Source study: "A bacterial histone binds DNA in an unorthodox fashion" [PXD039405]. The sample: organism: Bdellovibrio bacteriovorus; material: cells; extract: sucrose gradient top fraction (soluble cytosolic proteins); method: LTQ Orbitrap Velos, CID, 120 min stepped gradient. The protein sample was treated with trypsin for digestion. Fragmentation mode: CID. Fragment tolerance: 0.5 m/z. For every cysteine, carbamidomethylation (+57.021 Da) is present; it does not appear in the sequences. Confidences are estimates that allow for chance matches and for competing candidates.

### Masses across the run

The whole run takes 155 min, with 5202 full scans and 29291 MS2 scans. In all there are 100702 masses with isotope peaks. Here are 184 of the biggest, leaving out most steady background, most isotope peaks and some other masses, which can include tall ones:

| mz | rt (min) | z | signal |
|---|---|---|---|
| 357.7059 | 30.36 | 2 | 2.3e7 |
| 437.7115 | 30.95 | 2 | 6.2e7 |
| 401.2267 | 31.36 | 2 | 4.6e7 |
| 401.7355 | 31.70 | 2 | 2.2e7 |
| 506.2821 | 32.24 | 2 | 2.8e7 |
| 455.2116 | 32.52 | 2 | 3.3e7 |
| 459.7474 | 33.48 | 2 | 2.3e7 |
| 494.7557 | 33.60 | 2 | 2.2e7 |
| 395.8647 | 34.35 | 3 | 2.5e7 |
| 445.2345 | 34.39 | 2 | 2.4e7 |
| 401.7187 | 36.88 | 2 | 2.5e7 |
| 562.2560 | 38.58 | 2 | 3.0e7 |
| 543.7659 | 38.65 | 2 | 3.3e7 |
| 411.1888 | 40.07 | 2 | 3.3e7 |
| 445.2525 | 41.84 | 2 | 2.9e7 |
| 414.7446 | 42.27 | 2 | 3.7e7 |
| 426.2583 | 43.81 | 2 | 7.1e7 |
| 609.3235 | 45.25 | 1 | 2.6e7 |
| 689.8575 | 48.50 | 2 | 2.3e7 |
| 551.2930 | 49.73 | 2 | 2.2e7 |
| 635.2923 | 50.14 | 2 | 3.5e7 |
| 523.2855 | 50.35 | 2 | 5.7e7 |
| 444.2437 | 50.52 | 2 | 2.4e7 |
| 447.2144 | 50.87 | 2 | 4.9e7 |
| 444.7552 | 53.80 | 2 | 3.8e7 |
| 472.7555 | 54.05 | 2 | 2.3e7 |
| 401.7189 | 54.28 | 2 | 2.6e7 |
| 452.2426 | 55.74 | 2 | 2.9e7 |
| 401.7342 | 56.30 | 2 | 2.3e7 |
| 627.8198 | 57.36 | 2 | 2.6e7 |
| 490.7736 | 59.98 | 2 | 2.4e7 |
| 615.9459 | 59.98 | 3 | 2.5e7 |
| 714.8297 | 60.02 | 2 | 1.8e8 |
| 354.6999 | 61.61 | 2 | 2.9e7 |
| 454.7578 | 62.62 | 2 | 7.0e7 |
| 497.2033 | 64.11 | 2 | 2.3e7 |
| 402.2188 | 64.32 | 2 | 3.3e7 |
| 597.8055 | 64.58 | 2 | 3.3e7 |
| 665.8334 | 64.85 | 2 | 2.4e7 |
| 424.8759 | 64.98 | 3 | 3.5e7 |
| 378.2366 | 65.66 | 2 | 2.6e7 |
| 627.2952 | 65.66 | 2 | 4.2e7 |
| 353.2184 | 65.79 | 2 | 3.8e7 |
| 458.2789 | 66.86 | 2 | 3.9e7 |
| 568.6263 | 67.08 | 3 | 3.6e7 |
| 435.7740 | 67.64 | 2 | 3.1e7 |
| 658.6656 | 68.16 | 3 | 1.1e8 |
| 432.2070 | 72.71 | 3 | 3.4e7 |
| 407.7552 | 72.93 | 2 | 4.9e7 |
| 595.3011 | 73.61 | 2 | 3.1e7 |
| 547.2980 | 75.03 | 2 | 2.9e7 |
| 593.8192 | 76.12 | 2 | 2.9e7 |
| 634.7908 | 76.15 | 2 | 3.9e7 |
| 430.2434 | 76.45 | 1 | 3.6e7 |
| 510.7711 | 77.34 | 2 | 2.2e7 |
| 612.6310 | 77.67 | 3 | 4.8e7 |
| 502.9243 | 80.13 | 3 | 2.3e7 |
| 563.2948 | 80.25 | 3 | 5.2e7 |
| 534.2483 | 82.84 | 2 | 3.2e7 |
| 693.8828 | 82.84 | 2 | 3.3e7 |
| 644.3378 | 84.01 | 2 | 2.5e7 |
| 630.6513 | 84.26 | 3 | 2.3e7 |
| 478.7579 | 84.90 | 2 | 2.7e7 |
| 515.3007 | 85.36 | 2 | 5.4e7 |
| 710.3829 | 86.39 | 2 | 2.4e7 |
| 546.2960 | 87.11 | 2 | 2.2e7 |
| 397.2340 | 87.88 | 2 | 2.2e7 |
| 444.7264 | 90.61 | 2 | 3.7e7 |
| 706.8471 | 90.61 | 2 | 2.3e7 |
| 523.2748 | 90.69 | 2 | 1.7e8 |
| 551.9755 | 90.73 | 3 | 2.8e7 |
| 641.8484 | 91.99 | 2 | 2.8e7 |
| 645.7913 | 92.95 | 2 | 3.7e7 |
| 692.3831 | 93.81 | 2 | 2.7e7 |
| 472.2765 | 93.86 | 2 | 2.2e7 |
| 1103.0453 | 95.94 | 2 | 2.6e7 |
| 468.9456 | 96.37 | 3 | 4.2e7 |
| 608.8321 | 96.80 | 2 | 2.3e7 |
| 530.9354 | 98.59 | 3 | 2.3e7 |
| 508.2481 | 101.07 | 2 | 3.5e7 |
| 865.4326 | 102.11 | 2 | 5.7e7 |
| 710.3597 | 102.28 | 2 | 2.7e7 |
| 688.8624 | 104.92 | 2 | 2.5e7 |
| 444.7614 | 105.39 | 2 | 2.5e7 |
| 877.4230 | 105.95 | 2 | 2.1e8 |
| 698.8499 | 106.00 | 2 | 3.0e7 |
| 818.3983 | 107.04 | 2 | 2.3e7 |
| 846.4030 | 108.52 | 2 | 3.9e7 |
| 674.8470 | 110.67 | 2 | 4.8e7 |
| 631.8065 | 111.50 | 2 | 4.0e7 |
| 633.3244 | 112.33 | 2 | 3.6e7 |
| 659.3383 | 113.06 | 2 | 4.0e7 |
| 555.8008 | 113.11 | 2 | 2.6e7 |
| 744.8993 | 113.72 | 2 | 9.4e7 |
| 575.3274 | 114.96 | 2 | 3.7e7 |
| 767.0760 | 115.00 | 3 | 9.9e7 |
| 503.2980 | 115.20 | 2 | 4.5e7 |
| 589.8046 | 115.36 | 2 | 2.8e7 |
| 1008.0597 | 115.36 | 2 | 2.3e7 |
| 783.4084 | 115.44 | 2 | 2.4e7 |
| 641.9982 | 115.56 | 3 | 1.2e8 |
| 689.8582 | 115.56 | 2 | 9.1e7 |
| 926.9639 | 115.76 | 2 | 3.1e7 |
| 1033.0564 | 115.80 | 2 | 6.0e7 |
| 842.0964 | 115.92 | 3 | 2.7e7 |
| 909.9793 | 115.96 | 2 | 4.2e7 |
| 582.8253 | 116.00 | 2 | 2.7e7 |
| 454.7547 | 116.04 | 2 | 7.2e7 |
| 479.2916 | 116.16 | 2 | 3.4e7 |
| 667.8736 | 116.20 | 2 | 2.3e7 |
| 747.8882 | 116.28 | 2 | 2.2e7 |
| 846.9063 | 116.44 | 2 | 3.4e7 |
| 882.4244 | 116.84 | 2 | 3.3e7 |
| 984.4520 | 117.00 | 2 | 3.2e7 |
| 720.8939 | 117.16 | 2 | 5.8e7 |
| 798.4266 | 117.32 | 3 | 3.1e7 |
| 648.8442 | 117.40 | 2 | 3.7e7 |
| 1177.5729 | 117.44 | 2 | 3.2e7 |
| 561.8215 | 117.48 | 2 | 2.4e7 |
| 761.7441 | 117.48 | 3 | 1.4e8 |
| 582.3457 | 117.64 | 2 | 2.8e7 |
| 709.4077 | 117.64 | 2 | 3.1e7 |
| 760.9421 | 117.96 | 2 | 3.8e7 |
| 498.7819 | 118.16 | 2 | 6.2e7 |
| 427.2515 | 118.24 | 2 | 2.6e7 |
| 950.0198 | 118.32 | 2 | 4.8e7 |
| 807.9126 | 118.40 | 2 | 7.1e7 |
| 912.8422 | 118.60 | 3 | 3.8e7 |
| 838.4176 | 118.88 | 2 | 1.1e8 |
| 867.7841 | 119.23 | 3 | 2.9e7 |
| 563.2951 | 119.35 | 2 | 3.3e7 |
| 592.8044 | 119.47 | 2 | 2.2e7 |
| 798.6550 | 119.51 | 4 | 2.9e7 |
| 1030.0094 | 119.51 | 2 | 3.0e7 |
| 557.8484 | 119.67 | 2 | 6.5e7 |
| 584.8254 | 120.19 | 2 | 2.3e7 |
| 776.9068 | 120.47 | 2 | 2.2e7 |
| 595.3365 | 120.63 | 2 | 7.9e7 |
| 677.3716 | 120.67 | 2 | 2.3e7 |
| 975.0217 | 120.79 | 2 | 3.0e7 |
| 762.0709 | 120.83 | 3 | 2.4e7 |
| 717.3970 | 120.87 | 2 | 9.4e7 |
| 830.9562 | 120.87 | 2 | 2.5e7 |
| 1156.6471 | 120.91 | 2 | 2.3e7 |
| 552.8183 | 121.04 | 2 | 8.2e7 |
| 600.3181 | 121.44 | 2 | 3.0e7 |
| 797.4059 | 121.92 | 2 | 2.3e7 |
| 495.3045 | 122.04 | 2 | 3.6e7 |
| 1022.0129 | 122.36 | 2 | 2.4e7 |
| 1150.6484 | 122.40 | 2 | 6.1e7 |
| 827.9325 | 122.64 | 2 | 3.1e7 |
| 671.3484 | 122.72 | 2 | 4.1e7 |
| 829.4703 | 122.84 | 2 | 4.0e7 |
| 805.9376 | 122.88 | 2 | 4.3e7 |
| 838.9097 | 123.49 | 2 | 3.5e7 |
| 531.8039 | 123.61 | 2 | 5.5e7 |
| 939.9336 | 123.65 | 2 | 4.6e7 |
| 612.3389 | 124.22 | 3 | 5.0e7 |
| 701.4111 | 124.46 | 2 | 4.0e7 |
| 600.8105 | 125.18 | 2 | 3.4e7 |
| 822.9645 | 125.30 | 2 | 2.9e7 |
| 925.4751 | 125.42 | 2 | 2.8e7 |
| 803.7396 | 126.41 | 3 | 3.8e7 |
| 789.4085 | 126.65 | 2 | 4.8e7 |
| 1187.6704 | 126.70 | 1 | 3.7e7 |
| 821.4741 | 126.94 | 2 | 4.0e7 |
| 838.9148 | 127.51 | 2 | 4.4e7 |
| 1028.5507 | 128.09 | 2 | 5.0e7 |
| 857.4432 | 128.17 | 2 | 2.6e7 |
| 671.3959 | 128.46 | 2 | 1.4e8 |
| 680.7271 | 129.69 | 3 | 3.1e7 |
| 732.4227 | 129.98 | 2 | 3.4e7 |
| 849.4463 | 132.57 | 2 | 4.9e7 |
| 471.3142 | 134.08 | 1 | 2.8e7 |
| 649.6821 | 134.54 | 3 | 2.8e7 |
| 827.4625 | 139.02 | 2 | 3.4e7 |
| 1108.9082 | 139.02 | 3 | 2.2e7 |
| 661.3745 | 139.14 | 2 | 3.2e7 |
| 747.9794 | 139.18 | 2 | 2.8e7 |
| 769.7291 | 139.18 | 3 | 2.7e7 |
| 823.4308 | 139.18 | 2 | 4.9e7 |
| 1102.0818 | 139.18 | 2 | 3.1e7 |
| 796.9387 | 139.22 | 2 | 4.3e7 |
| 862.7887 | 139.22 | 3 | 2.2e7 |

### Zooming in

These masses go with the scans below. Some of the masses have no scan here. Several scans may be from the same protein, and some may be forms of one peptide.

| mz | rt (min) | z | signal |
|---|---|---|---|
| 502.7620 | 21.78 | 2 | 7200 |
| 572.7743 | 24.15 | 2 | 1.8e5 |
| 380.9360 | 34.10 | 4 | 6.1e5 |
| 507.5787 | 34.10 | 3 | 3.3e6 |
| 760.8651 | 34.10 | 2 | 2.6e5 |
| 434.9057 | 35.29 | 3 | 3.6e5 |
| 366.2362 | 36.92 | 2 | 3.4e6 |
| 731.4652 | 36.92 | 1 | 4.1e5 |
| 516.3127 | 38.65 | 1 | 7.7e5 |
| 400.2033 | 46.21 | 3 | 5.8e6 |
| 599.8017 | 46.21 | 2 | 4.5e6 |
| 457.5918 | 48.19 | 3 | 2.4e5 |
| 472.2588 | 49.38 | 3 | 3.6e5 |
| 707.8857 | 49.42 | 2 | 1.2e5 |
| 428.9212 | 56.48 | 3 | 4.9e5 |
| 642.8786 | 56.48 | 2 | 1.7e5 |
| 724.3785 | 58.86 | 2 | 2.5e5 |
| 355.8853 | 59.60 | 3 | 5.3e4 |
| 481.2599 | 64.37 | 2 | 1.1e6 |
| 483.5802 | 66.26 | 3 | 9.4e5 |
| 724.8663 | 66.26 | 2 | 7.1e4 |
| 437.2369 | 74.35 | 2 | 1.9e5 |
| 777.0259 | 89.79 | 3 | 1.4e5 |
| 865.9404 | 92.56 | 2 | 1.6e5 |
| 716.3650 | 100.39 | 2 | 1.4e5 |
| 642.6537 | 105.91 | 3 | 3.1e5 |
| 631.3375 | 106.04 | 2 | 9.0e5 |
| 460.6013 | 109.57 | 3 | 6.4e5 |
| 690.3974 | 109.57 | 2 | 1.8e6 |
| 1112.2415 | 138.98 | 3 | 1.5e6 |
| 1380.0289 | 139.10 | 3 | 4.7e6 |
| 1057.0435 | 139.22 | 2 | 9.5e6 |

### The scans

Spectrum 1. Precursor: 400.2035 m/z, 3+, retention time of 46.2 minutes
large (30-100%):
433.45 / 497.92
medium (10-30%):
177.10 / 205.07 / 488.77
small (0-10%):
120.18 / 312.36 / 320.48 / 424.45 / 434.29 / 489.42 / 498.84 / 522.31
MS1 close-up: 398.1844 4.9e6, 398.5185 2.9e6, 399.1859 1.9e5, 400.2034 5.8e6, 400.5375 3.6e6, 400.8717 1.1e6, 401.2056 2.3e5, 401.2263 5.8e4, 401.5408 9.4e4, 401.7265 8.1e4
Annotation: 522.31 -> y4; 433.45 -> y8++; 497.92 -> y9++ +E; 205.07 -> b2 +GF; 488.77 -> y9-H2O++; 177.10 -> a2; 120.18 -> imm F
Possible identities: {"GFEGGQTPLHR": "90%"}

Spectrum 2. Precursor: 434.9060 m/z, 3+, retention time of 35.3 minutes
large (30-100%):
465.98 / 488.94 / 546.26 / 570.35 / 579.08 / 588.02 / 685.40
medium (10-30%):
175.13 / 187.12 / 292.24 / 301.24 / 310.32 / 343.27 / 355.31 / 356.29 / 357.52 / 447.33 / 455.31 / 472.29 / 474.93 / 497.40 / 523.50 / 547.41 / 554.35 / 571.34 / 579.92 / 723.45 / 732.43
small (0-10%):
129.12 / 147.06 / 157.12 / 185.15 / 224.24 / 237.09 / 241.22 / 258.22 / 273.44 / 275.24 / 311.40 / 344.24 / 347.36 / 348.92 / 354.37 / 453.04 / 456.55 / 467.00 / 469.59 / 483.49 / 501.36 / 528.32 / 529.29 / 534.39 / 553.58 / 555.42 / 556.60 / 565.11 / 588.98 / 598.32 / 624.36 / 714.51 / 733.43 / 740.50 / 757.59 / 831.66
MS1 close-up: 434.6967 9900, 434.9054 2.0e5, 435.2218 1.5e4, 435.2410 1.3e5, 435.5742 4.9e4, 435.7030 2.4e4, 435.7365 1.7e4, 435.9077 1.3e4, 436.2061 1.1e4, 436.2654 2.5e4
Annotation: none
Possible identities: no reliable match

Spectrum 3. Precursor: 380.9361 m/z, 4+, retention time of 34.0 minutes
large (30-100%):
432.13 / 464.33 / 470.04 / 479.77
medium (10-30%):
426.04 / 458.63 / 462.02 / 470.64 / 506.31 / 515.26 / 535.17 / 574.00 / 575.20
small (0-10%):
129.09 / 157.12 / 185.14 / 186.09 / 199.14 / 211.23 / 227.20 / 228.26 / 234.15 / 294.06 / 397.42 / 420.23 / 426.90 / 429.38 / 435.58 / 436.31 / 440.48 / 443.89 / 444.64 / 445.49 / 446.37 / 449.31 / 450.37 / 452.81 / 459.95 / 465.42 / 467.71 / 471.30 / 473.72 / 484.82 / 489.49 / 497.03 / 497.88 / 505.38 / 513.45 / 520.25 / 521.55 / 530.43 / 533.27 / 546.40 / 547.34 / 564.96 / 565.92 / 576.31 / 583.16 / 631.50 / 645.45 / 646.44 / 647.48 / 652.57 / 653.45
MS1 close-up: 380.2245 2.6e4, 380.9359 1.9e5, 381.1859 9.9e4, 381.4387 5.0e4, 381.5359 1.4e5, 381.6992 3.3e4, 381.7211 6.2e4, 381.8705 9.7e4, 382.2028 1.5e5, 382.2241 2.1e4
Annotation: 462.02 -> y8++; 530.43 -> y9++ +H; 574.00 -> y10++ +S; 647.48 -> y11++ +F; 432.13 -> y11+++; 470.04 -> y12+++ +N; 228.26 -> b2 +LN; 426.04 -> y11-H2O+++
Possible identities: {"LNFSHGSHEDHLK": "99%"}

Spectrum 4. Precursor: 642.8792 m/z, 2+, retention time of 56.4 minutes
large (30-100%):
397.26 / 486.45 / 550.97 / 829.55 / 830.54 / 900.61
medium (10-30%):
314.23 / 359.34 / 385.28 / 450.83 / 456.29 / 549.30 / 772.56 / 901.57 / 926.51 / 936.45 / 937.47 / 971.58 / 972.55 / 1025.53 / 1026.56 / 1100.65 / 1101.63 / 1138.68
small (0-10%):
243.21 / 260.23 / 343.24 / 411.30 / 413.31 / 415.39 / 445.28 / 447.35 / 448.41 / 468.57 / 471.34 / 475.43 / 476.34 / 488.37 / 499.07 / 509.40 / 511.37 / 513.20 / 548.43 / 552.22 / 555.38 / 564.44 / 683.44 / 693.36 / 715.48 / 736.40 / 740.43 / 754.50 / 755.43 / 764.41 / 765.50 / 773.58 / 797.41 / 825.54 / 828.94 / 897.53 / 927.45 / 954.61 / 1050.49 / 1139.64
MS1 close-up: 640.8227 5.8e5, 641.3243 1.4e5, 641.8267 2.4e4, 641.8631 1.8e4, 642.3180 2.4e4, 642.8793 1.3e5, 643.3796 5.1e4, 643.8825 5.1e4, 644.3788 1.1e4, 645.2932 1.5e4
Annotation: 260.23 -> y2 +IK; 359.34 -> y3 +V; 488.37 -> y4 +E; 715.48 -> y6 +KV; 772.56 -> y7 +G; 829.55 -> y8 +G; 415.39 -> y8++; 900.61 -> y9 +A; 450.83 -> y9++; 971.58 -> y10 +A; 486.45 -> y10++; 1100.65 -> y11 +E; 550.97 -> y11++; 314.23 -> b3 +AIE; 385.28 -> b4 +A; 456.29 -> b5 +A; 797.41 -> b9; 926.51 -> b10 +E; 1025.53 -> b11 +V; 1138.68 -> b12 +I; 243.21 -> y2-NH3; 471.34 -> y4-NH3; 754.50 -> y7-H2O; 954.61 -> y10-NH3; 552.22 -> b7-H2O; 773.58 -> y7 isotope; 830.54 -> y8 isotope; 901.57 -> y9 isotope; 927.45 -> b10 isotope; 972.55 -> y10 isotope; 1026.56 -> b11 isotope; 1101.63 -> y11 isotope; 1139.64 -> b12 isotope
Possible identities: {"AIEAAGGKVEVIK": "99%"}

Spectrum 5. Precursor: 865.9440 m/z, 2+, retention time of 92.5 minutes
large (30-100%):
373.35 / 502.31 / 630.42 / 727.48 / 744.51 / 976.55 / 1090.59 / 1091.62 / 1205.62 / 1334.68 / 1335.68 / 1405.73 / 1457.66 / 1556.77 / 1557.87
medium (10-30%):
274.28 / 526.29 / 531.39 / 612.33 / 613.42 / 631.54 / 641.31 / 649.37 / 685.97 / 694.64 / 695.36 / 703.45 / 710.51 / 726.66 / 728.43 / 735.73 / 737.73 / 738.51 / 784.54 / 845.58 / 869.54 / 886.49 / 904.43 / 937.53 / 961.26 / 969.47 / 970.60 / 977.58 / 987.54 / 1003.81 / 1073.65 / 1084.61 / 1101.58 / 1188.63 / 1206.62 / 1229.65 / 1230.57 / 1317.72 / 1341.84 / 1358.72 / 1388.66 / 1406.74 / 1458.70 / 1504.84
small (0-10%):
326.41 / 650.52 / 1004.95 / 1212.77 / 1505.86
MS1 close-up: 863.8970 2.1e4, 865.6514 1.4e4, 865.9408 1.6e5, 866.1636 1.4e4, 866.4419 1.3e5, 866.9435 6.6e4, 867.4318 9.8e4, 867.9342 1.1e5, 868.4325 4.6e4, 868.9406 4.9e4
Annotation: 274.28 -> y2 +VR; 373.35 -> y3 +V; 502.31 -> y4 +E; 630.42 -> y5 +Q; 744.51 -> y6 +N; 845.58 -> y7 +T; 976.55 -> y8 +M; 1090.59 -> y9 +N; 1205.62 -> y10 +D; 1334.68 -> y11 +E; 1405.73 -> y12 +A; 703.45 -> y12++; 1504.84 -> y13 +V; 326.41 -> b3 +ILV; 526.29 -> b5 +AE; 641.31 -> b6 +D; 886.49 -> b8 +NM; 987.54 -> b9 +T; 1101.58 -> b10 +N; 1229.65 -> b11 +Q; 1358.72 -> b12 +E; 1457.66 -> b13 +V; 1556.77 -> b14 +V; 612.33 -> y5-H2O; 1188.63 -> y10-NH3; 1388.66 -> y12-NH3; 738.51 -> b7-NH3; 869.54 -> b8-NH3; 969.47 -> b9-H2O; 970.60 -> b9-NH3; 1084.61 -> b10-NH3; 613.42 -> a6 or y5-NH3; 727.48 -> y6-NH3 or a7; 631.54 -> y5 isotope; 977.58 -> y8 isotope; 1091.62 -> y9 isotope; 1206.62 -> y10 isotope; 1230.57 -> b11 isotope; 1335.68 -> y11 isotope; 1406.74 -> y12 isotope; 1458.70 -> b13 isotope; 1505.86 -> y13 isotope; 1557.87 -> b14 isotope
Possible identities: {"ILVAEDNMTNQEVVR": "99%"}

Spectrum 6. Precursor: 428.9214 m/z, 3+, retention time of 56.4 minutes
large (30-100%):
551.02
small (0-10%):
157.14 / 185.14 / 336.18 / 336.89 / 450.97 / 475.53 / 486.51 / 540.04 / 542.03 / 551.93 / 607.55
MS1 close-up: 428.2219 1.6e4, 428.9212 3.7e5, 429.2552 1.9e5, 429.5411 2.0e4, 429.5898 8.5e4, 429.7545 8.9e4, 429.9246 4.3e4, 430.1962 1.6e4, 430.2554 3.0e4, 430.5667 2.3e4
The same neutral mass as scan 4, at another charge and at about the same time. The peaks in common include that scan's y9++, y10++ and y11++.
Annotation: 450.97 -> y9++; 486.51 -> y10++ +A; 551.02 -> y11++ +E; 607.55 -> y12++ +I; 185.14 -> b2 +AI; 542.03 -> y11-H2O++; 157.14 -> a2
Possible identities: {"AIEAAGGKVEVIK": "90%"}

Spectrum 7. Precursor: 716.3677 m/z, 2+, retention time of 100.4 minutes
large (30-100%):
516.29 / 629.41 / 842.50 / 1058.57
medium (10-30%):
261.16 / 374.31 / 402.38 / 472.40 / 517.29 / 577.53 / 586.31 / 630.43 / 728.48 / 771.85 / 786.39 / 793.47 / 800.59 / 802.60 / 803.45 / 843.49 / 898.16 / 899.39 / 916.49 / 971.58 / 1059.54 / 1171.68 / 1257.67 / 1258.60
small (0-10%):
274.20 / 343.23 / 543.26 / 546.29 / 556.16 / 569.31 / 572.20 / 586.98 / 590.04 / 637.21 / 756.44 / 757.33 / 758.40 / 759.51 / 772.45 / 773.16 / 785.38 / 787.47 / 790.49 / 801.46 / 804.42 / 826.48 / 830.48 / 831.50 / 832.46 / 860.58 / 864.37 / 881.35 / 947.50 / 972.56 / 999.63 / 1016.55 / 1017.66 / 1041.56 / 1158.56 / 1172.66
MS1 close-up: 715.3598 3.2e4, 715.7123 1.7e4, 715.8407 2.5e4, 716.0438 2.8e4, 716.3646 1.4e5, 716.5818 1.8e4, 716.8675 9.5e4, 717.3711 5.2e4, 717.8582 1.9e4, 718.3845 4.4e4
Annotation: 274.20 -> y2 +VR; 402.38 -> y3 +Q; 516.29 -> y4 +N; 629.41 -> y5 +I; 728.48 -> y6 +V; 842.50 -> y7 +N; 971.58 -> y8 +E; 1058.57 -> y9 +S; 1171.68 -> y10 +I; 586.31 -> y10++; 261.16 -> b2 +ME; 374.31 -> b3 +I; 803.45 -> b7; 916.49 -> b8 +I; 1158.56 -> b10 +NQ; 1257.67 -> b11 +V; 1041.56 -> y9-NH3; 577.53 -> y10-H2O++; 572.20 -> b5-H2O; 785.38 -> b7-H2O; 786.39 -> b7-NH3; 517.29 -> y4 isotope; 630.43 -> y5 isotope; 787.47 -> b7-NH3 isotope; 804.42 -> b7 isotope; 843.49 -> y7 isotope; 972.56 -> y8 isotope; 1059.54 -> y9 isotope; 1172.66 -> y10 isotope; 1258.60 -> b11 isotope
Possible identities: {"MEISENVINQVR": "99%"}

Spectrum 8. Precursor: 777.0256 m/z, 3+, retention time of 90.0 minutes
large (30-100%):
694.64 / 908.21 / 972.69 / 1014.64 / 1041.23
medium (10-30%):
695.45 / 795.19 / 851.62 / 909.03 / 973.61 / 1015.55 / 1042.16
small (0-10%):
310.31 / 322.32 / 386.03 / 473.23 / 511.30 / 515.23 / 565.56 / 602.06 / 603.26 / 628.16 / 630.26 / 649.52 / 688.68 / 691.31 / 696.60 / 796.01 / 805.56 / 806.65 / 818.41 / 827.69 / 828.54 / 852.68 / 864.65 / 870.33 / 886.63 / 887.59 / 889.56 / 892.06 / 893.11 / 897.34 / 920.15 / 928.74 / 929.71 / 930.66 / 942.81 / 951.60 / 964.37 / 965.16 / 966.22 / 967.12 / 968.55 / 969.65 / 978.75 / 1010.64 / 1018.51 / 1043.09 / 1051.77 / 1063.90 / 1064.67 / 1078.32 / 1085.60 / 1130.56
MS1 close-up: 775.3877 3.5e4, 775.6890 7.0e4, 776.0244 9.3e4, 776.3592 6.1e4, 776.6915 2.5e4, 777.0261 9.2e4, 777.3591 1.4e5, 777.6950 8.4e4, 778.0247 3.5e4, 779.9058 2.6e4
Annotation: 473.23 -> y3 +YYK; 602.06 -> y4 +E; 1130.56 -> y8; 630.26 -> y9++ +E; 795.19 -> y12++ +TEV; 851.62 -> y13++ +I; 908.21 -> y14++ +I; 972.69 -> y15++ +E; 1041.23 -> y16++ +H; 694.64 -> y16+++; 386.03 -> b3 +TM(ox)H; 515.23 -> b4 +E; 628.16 -> b5 +I
Possible identities: {"TM(ox)HEIITEVERNEEEYYK": "99%"}

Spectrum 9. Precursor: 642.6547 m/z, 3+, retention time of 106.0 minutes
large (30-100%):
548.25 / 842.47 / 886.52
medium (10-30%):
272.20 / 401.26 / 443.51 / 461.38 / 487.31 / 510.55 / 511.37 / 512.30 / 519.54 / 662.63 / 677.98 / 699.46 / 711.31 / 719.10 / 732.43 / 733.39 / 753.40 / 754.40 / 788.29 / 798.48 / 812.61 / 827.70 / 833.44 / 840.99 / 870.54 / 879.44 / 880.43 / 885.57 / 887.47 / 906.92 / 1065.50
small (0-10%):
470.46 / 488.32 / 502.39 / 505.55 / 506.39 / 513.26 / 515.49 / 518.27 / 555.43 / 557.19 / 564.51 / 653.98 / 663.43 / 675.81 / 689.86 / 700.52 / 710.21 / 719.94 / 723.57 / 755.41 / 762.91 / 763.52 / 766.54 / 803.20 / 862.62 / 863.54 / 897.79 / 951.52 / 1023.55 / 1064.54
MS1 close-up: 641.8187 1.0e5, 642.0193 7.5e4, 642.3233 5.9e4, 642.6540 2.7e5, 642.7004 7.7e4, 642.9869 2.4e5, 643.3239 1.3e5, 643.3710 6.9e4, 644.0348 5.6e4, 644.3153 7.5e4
Annotation: 272.20 -> y2 +PR; 401.26 -> y3 +E; 548.25 -> y4 +F; 711.31 -> y5 +Y; 798.48 -> y6 +S; 842.47 -> y14++; 906.92 -> y15++ +E; 515.49 -> b5; 870.54 -> b8 +LEL; 689.86 -> b12++; 763.52 -> b13++ +F; 754.40 -> b13-H2O++; 487.31 -> a5
Possible identities: {"IESGKLELEESYFEPR": "99%"}

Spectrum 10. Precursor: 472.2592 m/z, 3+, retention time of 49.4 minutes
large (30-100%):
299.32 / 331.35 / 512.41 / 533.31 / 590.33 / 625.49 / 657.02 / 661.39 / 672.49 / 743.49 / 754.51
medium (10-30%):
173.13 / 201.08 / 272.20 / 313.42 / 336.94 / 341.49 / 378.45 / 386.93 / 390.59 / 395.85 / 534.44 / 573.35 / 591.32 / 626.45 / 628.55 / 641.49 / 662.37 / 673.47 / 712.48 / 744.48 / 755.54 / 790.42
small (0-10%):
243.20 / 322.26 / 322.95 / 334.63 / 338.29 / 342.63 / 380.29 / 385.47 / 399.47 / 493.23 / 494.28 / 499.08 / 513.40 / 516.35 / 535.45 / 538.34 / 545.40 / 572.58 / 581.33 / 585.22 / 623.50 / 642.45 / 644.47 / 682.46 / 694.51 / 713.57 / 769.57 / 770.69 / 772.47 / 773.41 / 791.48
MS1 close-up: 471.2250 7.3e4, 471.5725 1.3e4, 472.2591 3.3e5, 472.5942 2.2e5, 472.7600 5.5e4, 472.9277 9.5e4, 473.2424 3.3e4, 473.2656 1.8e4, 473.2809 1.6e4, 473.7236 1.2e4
Annotation: 533.31 -> y5; 590.33 -> y6 +G; 661.39 -> y7 +A; 331.35 -> y7++; 790.42 -> y8 +E; 395.85 -> y8++; 512.41 -> b4; 625.49 -> b5 +I; 313.42 -> b5++; 754.51 -> b6 +E; 499.08 -> b9++ +AGN; 516.35 -> y5-NH3; 322.26 -> y7-H2O++; 386.93 -> y8-H2O++; 573.35 -> y11++ or y6-NH3; 513.40 -> b4 isotope; 534.44 -> y5 isotope; 591.32 -> y6 isotope; 626.45 -> b5 isotope; 662.37 -> y7 isotope; 755.54 -> b6 isotope; 791.48 -> y8 isotope
Possible identities: {"LRELIEAGNSNAK": "99%"}

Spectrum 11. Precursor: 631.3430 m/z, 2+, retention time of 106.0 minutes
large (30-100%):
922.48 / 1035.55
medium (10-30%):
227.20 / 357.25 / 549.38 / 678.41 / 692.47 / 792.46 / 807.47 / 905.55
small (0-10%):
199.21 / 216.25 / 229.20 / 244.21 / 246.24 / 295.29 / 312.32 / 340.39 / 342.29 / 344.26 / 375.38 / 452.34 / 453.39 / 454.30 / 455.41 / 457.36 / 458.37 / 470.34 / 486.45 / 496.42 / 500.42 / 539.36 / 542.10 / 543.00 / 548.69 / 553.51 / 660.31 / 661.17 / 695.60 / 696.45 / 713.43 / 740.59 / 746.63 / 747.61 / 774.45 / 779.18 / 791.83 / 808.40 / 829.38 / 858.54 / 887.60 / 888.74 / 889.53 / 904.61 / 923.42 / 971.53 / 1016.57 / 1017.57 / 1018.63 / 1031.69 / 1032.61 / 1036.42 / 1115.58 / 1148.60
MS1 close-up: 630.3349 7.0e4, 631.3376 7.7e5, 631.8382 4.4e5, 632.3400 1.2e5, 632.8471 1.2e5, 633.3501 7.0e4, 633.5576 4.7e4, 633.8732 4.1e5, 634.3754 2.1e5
Annotation: 246.24 -> y2 +VK; 375.38 -> y3 +E; 692.47 -> y6 +GLM(ox); 807.47 -> y7 +D; 922.48 -> y8 +D; 1035.55 -> y9 +L; 1148.60 -> y10 +L; 227.20 -> b2 +IL; 340.39 -> b3 +L; 740.59 -> b7; 887.60 -> b8 +M(ox); 1016.57 -> b9 +E; 1115.58 -> b10 +V; 357.25 -> y3-H2O; 904.61 -> y8-H2O; 905.55 -> y8-NH3; 1017.57 -> y9-H2O; 1018.63 -> y9-NH3; 199.21 -> a2; 808.40 -> y7 isotope; 888.74 -> b8 isotope; 923.42 -> y8 isotope; 1036.42 -> y9 isotope
Possible identities: {"ILLDDGLM(ox)EVK": "90%"}

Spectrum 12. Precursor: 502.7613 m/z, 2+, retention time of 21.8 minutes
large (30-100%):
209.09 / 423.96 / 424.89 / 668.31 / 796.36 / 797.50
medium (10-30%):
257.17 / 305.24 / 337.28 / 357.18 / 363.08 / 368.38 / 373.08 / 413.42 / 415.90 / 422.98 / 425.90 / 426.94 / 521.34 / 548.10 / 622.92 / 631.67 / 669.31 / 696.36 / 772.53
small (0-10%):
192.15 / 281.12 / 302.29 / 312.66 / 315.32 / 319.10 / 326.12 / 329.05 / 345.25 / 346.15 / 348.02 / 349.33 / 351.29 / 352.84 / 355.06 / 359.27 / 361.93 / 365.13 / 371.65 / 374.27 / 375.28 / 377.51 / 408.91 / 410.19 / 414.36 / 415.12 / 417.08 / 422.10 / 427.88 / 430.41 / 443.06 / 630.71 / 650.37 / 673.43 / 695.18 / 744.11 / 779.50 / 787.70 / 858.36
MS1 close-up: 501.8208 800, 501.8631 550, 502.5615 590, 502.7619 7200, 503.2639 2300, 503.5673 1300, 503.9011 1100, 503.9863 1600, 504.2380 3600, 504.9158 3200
Annotation: 305.24 -> y3 +SAK; 521.34 -> y5 +SE; 668.31 -> y6 +F; 796.36 -> y7 +K; 209.09 -> b2 +AH; 337.28 -> b3 +K; 858.36 -> b8; 650.37 -> y6-H2O; 319.10 -> b3-H2O; 669.31 -> y6 isotope; 797.50 -> y7 isotope
Possible identities: {"AHKFSESAK": "99%"}

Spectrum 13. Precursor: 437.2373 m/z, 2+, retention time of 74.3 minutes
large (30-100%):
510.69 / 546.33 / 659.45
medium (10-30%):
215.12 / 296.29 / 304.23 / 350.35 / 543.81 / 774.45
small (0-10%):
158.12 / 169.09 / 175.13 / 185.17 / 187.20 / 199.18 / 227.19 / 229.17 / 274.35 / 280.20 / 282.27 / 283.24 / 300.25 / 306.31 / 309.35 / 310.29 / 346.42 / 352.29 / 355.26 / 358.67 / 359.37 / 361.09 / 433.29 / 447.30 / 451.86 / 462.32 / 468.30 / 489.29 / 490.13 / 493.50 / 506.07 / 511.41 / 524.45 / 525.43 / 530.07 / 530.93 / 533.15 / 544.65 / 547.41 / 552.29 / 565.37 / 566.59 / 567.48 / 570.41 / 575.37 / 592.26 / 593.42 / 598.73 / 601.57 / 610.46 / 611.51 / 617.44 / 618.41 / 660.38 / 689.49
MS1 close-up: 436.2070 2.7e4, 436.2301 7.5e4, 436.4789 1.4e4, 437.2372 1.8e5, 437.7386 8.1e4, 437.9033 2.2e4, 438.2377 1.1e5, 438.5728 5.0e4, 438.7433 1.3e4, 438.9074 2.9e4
Annotation: 175.13 -> y1 +R; 304.23 -> y2 +E; 433.29 -> y3 +E; 546.33 -> y4 +L; 659.45 -> y5 +L; 774.45 -> y6 +D; 215.12 -> b2 +VD; 570.41 -> b5 +LLE; 158.12 -> y1-NH3; 552.29 -> b5-H2O; 187.20 -> a2; 300.25 -> a3; 547.41 -> y4 isotope; 660.38 -> y5 isotope
Possible identities: {"VDLLEER": "90%", "VDIIEER": "10%"}
I/L variants: identical fragment masses.

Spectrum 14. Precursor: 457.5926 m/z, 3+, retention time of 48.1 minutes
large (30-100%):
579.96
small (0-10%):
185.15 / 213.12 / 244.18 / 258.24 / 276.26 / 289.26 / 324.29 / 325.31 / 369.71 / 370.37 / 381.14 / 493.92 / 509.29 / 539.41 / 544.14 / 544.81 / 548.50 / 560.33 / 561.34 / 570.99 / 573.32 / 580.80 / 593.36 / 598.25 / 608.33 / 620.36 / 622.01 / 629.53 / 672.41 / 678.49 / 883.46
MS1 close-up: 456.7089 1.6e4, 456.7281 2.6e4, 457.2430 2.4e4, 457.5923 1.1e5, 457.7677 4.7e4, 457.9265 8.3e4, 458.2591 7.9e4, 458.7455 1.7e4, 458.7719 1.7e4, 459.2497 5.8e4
Annotation: 493.92 -> y9++; 544.14 -> y10++ +T; 579.96 -> y11++ +A; 629.53 -> y12++ +V; 213.12 -> b2 +IV; 570.99 -> y11-H2O++; 185.15 -> a2
Possible identities: {"IVATIGPATRDEK": "95%"}

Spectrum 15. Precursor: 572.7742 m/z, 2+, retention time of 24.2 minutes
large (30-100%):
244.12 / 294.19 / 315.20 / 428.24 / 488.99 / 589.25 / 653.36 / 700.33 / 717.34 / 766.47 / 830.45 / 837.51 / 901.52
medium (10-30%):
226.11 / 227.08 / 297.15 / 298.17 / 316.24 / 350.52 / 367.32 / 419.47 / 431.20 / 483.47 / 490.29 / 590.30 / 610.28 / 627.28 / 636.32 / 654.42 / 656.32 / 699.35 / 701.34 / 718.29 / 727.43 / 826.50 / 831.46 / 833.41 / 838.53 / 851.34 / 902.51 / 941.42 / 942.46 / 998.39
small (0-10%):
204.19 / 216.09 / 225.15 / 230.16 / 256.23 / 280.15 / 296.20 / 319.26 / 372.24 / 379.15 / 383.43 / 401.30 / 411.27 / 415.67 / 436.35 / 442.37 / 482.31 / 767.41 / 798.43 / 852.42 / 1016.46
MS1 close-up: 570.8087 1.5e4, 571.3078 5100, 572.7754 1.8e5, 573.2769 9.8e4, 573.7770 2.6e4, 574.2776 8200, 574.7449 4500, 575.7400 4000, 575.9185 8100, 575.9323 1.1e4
Annotation: 294.19 -> y2 +M(ox)K; 431.20 -> y3 +H; 589.25 -> y5 +AS; 717.34 -> y6 +Q; 830.45 -> y7 +L; 415.67 -> y7++; 901.52 -> y8 +A; 244.12 -> b2 +NE; 315.20 -> b3 +A; 428.24 -> b4 +L; 627.28 -> b6 +QA; 851.34 -> b8 +SH; 998.39 -> b9 +M(ox); 699.35 -> y6-H2O; 700.33 -> y6-NH3; 226.11 -> b2-H2O; 297.15 -> b3-H2O; 298.17 -> b3-NH3; 411.27 -> b4-NH3; 610.28 -> b6-NH3; 833.41 -> b8-H2O; 216.09 -> a2; 590.30 -> y5 isotope; 701.34 -> y6-NH3 isotope; 718.29 -> y6 isotope; 831.46 -> y7 isotope; 852.42 -> b8 isotope; 902.51 -> y8 isotope
Possible identities: {"NEALQASHM(ox)K": "99%"}

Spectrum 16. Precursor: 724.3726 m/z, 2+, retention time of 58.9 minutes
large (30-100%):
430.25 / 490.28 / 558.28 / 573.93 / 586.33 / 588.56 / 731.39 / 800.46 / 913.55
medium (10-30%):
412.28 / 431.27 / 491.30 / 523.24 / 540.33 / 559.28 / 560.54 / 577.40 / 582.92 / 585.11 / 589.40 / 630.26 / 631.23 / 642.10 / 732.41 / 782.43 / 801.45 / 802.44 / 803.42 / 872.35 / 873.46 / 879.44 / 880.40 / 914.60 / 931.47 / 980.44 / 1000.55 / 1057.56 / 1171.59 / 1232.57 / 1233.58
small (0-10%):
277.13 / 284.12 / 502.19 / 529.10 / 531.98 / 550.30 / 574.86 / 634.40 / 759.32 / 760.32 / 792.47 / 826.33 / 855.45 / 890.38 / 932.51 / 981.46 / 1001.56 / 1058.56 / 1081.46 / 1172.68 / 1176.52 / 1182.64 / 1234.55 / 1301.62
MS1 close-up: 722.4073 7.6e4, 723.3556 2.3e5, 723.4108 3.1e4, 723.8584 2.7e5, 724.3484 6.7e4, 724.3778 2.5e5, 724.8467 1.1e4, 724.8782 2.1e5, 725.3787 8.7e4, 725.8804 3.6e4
Annotation: 430.25 -> y4; 558.28 -> y5 +K; 800.46 -> y7 +EI; 913.55 -> y8 +I; 1000.55 -> y9 +S; 1057.56 -> y10 +G; 1171.59 -> y11 +N; 586.33 -> y11++; 277.13 -> b2 +FE; 890.38 -> b8; 1301.62 -> b12; 540.33 -> y5-H2O; 782.43 -> y7-H2O; 630.26 -> b6-H2O; 759.32 -> b7-H2O; 872.35 -> b8-H2O; 873.46 -> b8-NH3; 431.27 -> y4 isotope; 559.28 -> y5 isotope; 801.45 -> y7 isotope; 914.60 -> y8 isotope; 1001.56 -> y9 isotope; 1058.56 -> y10 isotope
Possible identities: {"FENGSIEIKPGEK": "99%"}

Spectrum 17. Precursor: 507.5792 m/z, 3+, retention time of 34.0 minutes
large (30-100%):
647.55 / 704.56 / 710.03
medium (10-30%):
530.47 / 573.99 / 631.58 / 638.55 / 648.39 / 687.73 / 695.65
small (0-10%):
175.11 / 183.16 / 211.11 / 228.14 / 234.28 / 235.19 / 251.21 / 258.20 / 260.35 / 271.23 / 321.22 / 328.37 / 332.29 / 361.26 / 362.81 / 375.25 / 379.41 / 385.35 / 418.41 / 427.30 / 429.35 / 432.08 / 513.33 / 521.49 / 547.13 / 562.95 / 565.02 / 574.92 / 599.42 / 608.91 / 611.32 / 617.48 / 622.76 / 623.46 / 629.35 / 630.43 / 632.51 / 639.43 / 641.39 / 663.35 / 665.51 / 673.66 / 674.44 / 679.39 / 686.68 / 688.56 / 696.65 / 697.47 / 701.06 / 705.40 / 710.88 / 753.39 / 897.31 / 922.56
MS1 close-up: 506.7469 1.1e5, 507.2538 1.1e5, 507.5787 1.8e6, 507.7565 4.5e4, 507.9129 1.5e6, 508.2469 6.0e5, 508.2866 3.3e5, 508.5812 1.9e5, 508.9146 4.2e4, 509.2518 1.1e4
Same neutral mass as scan 3, in a different charge state and at about the same time. Recurring here: scan 3's b2, y9++, y10++ and y11++.
Annotation: 641.39 -> y5; 922.56 -> y8 +GSH; 530.47 -> y9++ +H; 573.99 -> y10++ +S; 647.55 -> y11++ +F; 704.56 -> y12++ +N; 228.14 -> b2 +LN; 375.25 -> b3 +F; 599.42 -> b5 +SH; 631.58 -> b11++; 687.73 -> b12++ +L; 565.02 -> y10-H2O++; 638.55 -> y11-H2O++; 211.11 -> b2-NH3; 695.65 -> y12-H2O++ or y12-NH3++
Possible identities: {"LNFSHGSHEDHLK": "99%"}

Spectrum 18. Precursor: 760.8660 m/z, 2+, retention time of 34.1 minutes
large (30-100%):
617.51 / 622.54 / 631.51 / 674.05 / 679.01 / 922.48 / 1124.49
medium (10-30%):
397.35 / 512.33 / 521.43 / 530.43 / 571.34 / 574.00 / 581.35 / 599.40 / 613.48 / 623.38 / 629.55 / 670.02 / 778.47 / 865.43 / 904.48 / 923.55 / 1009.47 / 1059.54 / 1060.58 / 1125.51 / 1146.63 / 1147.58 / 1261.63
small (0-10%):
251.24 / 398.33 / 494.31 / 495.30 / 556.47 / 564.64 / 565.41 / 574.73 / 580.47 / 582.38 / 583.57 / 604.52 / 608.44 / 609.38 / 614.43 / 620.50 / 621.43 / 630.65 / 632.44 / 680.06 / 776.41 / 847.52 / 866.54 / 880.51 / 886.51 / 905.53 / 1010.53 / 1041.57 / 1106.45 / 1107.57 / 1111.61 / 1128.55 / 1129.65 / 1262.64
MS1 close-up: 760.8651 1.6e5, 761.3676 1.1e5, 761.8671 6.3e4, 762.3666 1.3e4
Same neutral mass as scan 17, in a different charge state and at about the same time. Recurring here: scan 17's b5, b11++, y8, y9++ and y10++.
Annotation: 397.35 -> y3 +HLK; 512.33 -> y4 +D; 778.47 -> y6 +HE; 865.43 -> y7 +S; 922.48 -> y8 +G; 1059.54 -> y9 +H; 530.43 -> y9++; 1146.63 -> y10 +S; 574.00 -> y10++; 599.40 -> b5; 880.51 -> b8 +GSH; 1009.47 -> b9 +E; 1124.49 -> b10 +D; 1261.63 -> b11 +H; 631.51 -> b11++; 494.31 -> y4-H2O; 847.52 -> y7-H2O; 904.48 -> y8-H2O; 1041.57 -> y9-H2O; 521.43 -> y9-H2O++; 1128.55 -> y10-H2O; 581.35 -> b5-H2O; 1106.45 -> b10-H2O; 1107.57 -> b10-NH3; 679.01 -> b12-H2O++; 571.34 -> a5; 398.33 -> y3 isotope; 866.54 -> y7 isotope; 923.55 -> y8 isotope; 1010.53 -> b9 isotope; 1060.58 -> y9 isotope; 1125.51 -> b10 isotope; 1147.58 -> y10 isotope; 1262.64 -> b11 isotope
Possible identities: {"LNFSHGSHEDHLK": "99%"}

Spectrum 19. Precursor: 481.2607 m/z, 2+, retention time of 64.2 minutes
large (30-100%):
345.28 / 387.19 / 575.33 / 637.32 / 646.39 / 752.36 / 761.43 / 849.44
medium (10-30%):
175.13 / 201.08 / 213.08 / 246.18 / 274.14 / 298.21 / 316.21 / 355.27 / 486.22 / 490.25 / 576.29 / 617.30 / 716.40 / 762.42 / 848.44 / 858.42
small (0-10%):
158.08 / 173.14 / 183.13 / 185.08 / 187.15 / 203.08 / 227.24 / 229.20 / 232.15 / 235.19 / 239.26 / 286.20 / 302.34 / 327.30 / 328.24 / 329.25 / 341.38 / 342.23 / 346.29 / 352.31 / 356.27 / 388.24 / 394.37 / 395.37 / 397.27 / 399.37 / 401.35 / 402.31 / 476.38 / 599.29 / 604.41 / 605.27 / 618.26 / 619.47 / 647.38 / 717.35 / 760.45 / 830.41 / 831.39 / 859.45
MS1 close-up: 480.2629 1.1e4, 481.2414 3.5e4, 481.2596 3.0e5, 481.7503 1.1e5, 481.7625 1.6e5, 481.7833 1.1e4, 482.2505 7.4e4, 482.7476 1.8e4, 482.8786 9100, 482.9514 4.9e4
Annotation: 175.13 -> y1 +R; 246.18 -> y2 +A; 345.28 -> y3 +V; 476.38 -> y4 +M; 575.33 -> y5 +V; 646.39 -> y6 +A; 761.43 -> y7 +D; 848.44 -> y8 +S; 201.08 -> b2 +LS; 316.21 -> b3 +D; 387.19 -> b4 +A; 486.22 -> b5 +V; 617.30 -> b6 +M; 716.40 -> b7 +V; 158.08 -> y1-NH3; 229.20 -> y2-NH3; 327.30 -> y3-H2O; 328.24 -> y3-NH3; 830.41 -> y8-H2O; 183.13 -> b2-H2O; 298.21 -> b3-H2O; 599.29 -> b6-H2O; 173.14 -> a2; 388.24 -> b4 isotope; 576.29 -> y5 isotope; 618.26 -> b6 isotope; 647.38 -> y6 isotope; 717.35 -> b7 isotope; 762.42 -> y7 isotope
Possible identities: {"LSDAVMVAR": "99%"}

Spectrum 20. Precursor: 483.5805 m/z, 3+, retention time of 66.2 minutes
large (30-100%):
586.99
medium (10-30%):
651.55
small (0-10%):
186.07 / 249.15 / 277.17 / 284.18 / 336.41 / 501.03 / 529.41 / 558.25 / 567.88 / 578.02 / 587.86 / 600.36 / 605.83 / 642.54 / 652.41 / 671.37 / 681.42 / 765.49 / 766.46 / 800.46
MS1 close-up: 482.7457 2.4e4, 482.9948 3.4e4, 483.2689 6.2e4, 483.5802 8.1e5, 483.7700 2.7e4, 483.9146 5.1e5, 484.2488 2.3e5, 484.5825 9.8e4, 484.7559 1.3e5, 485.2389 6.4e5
Annotation: 671.37 -> y6; 800.46 -> y7 +E; 529.41 -> y10++ +GSI; 586.99 -> y11++ +N(deam); 651.55 -> y12++ +E; 277.17 -> b2 +FE; 578.02 -> y11-H2O++; 642.54 -> y12-H2O++; 249.15 -> a2
Possible identities: {"FEN(deam)GSIEIKPGEK": "95%"}

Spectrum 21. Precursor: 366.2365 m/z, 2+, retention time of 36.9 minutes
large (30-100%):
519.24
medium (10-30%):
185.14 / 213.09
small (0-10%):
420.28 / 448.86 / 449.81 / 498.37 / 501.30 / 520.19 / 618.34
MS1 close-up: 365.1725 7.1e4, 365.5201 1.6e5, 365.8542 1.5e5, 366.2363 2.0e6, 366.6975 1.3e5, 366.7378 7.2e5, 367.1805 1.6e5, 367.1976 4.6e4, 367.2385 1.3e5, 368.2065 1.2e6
Annotation: 420.28 -> y4; 519.24 -> y5 +V; 618.34 -> y6 +V; 213.09 -> b2 +LV; 501.30 -> y5-H2O; 185.14 -> a2; 520.19 -> y5 isotope
Possible identities: {"LVVTTAK": "98%"}

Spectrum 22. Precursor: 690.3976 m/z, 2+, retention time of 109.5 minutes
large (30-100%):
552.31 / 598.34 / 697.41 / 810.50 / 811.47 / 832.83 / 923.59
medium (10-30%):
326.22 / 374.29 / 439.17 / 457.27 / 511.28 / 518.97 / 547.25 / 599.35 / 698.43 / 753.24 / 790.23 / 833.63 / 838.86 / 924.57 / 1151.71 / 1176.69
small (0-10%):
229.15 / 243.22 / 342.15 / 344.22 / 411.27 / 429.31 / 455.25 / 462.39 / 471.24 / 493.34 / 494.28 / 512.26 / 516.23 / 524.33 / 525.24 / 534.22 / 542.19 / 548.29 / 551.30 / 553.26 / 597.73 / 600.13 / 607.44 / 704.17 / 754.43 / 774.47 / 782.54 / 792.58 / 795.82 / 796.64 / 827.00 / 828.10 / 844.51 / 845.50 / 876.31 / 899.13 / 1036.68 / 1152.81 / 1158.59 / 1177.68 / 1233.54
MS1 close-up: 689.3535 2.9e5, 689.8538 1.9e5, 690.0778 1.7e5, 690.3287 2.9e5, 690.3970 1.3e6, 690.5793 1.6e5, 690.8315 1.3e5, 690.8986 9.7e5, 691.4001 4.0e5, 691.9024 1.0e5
Annotation: 374.29 -> y4; 511.28 -> y5 +H; 598.34 -> y6 +S; 697.41 -> y7 +V; 810.50 -> y8 +L; 923.59 -> y9 +L; 462.39 -> y9++; 1036.68 -> y10 +L; 518.97 -> y10++; 1151.71 -> y11 +D; 229.15 -> b2 +EV; 344.22 -> b3 +D; 457.27 -> b4 +L; 782.54 -> b7 +LLV; 1176.69 -> b11; 493.34 -> y5-H2O; 494.28 -> y5-NH3; 792.58 -> y8-H2O; 326.22 -> b3-H2O; 439.17 -> b4-H2O; 552.31 -> b5-H2O; 1158.59 -> b11-H2O; 429.31 -> a4; 512.26 -> y5 isotope; 599.35 -> y6 isotope; 698.43 -> y7 isotope; 811.47 -> y8 isotope; 924.57 -> y9 isotope; 1152.81 -> y11 isotope; 1177.68 -> b11 isotope
Possible identities: {"EVDLLLVSHGLGK": "99%"}

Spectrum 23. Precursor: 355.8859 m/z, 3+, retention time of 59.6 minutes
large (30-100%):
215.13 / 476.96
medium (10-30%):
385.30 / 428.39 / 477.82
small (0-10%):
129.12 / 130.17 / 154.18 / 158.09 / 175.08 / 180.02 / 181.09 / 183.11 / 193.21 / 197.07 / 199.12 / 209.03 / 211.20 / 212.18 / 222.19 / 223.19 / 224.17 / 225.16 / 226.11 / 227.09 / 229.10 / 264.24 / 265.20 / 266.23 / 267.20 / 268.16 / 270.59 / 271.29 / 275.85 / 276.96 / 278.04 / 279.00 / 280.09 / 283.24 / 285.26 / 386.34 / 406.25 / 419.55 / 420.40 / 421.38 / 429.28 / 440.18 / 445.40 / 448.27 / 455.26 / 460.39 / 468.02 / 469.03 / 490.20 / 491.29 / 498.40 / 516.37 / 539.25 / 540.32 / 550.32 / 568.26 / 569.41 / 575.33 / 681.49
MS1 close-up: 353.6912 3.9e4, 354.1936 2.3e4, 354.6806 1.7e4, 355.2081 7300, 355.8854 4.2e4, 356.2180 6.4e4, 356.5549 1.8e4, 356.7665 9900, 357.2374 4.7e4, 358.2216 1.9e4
Annotation: 175.08 -> y1 +R; 385.30 -> y3 +PL; 498.40 -> y4 +L; 428.39 -> y7++ +NDK; 476.96 -> y8++ +P; 211.20 -> b2 +LP; 568.26 -> b5 +NDK; 550.32 -> b5-H2O; 183.11 -> a2; 386.34 -> y3 isotope; 569.41 -> b5 isotope
Possible identities: {"LPNDKLPLR": "99%"}

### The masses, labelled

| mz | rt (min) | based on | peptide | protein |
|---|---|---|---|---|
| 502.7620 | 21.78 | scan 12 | AHKFSESAK | rplO |
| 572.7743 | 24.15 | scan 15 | NEALQASHM(ox)K | Sensory/regulatory protein RpfC (Q6MHV5) |
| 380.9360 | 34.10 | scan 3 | LNFSHGSHEDHLK | pykA |
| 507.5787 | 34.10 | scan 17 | LNFSHGSHEDHLK | pykA |
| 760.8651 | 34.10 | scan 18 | LNFSHGSHEDHLK | pykA |
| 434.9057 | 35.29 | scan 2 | unassigned | - |
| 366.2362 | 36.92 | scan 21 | LVVTTAK | pykA |
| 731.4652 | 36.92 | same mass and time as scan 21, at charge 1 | LVVTTAK | pykA |
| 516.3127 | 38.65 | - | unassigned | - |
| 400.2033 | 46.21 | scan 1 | GFEGGQTPLHR | rplO |
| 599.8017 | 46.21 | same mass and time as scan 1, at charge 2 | GFEGGQTPLHR | rplO |
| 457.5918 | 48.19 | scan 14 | IVATIGPATRDEK | pykA |
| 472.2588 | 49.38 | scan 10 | LRELIEAGNSNAK | pykA |
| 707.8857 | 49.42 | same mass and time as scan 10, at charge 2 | LRELIEAGNSNAK | pykA |
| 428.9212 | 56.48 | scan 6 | AIEAAGGKVEVIK | rplO |
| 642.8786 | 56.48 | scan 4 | AIEAAGGKVEVIK | rplO |
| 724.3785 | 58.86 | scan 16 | FENGSIEIKPGEK | pykA |
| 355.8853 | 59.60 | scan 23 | LPNDKLPLR | pykA |
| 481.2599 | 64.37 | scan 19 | LSDAVMVAR | pykA |
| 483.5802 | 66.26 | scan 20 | FEN(deam)GSIEIKPGEK | pykA |
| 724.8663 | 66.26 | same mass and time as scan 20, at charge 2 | FEN(deam)GSIEIKPGEK | pykA |
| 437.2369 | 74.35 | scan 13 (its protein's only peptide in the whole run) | VDLLEER | MFS transporter (Q6ML38) (rests on one peptide) |
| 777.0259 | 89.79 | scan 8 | TM(ox)HEIITEVERNEEEYYK | pykA |
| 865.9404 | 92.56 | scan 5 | ILVAEDNMTNQEVVR | Sensory/regulatory protein RpfC (Q6MHV5) |
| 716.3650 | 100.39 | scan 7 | MEISENVINQVR | Sensory/regulatory protein RpfC (Q6MHV5) |
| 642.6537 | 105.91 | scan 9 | IESGKLELEESYFEPR | Sensory/regulatory protein RpfC (Q6MHV5) |
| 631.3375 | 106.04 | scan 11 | ILLDDGLM(ox)EVK | pykA |
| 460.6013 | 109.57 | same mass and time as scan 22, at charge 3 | EVDLLLVSHGLGK | pykA |
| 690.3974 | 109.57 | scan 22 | EVDLLLVSHGLGK | pykA |
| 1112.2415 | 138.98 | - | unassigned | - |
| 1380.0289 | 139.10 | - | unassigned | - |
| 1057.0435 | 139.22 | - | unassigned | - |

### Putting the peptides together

- Scans 1, 4, 6 and 12: 3 peptides of Large ribosomal subunit protein uL15 (rplO, Q6MJ31). These scans cover residues 50-60, 123-131 and 133-145 of its 145 residues.
- Scans 3, 8, 10, 11, 14, 16, 17, 18, 19, 20, 21, 22 and 23: 10 peptides of Pyruvate kinase (pykA, Q6MLB5). These scans cover residues 9-21, 36-48, 80-99, 124-134, 204-216, 236-244, 327-344, 432-444 and 479-487 of its 495 residues.
- Scans 5, 7, 9 and 15: 4 peptides of Sensory/regulatory protein RpfC (Bd3430, Q6MHV5). These scans cover residues 120-131, 224-233, 294-309 and 485-499 of its 734 residues.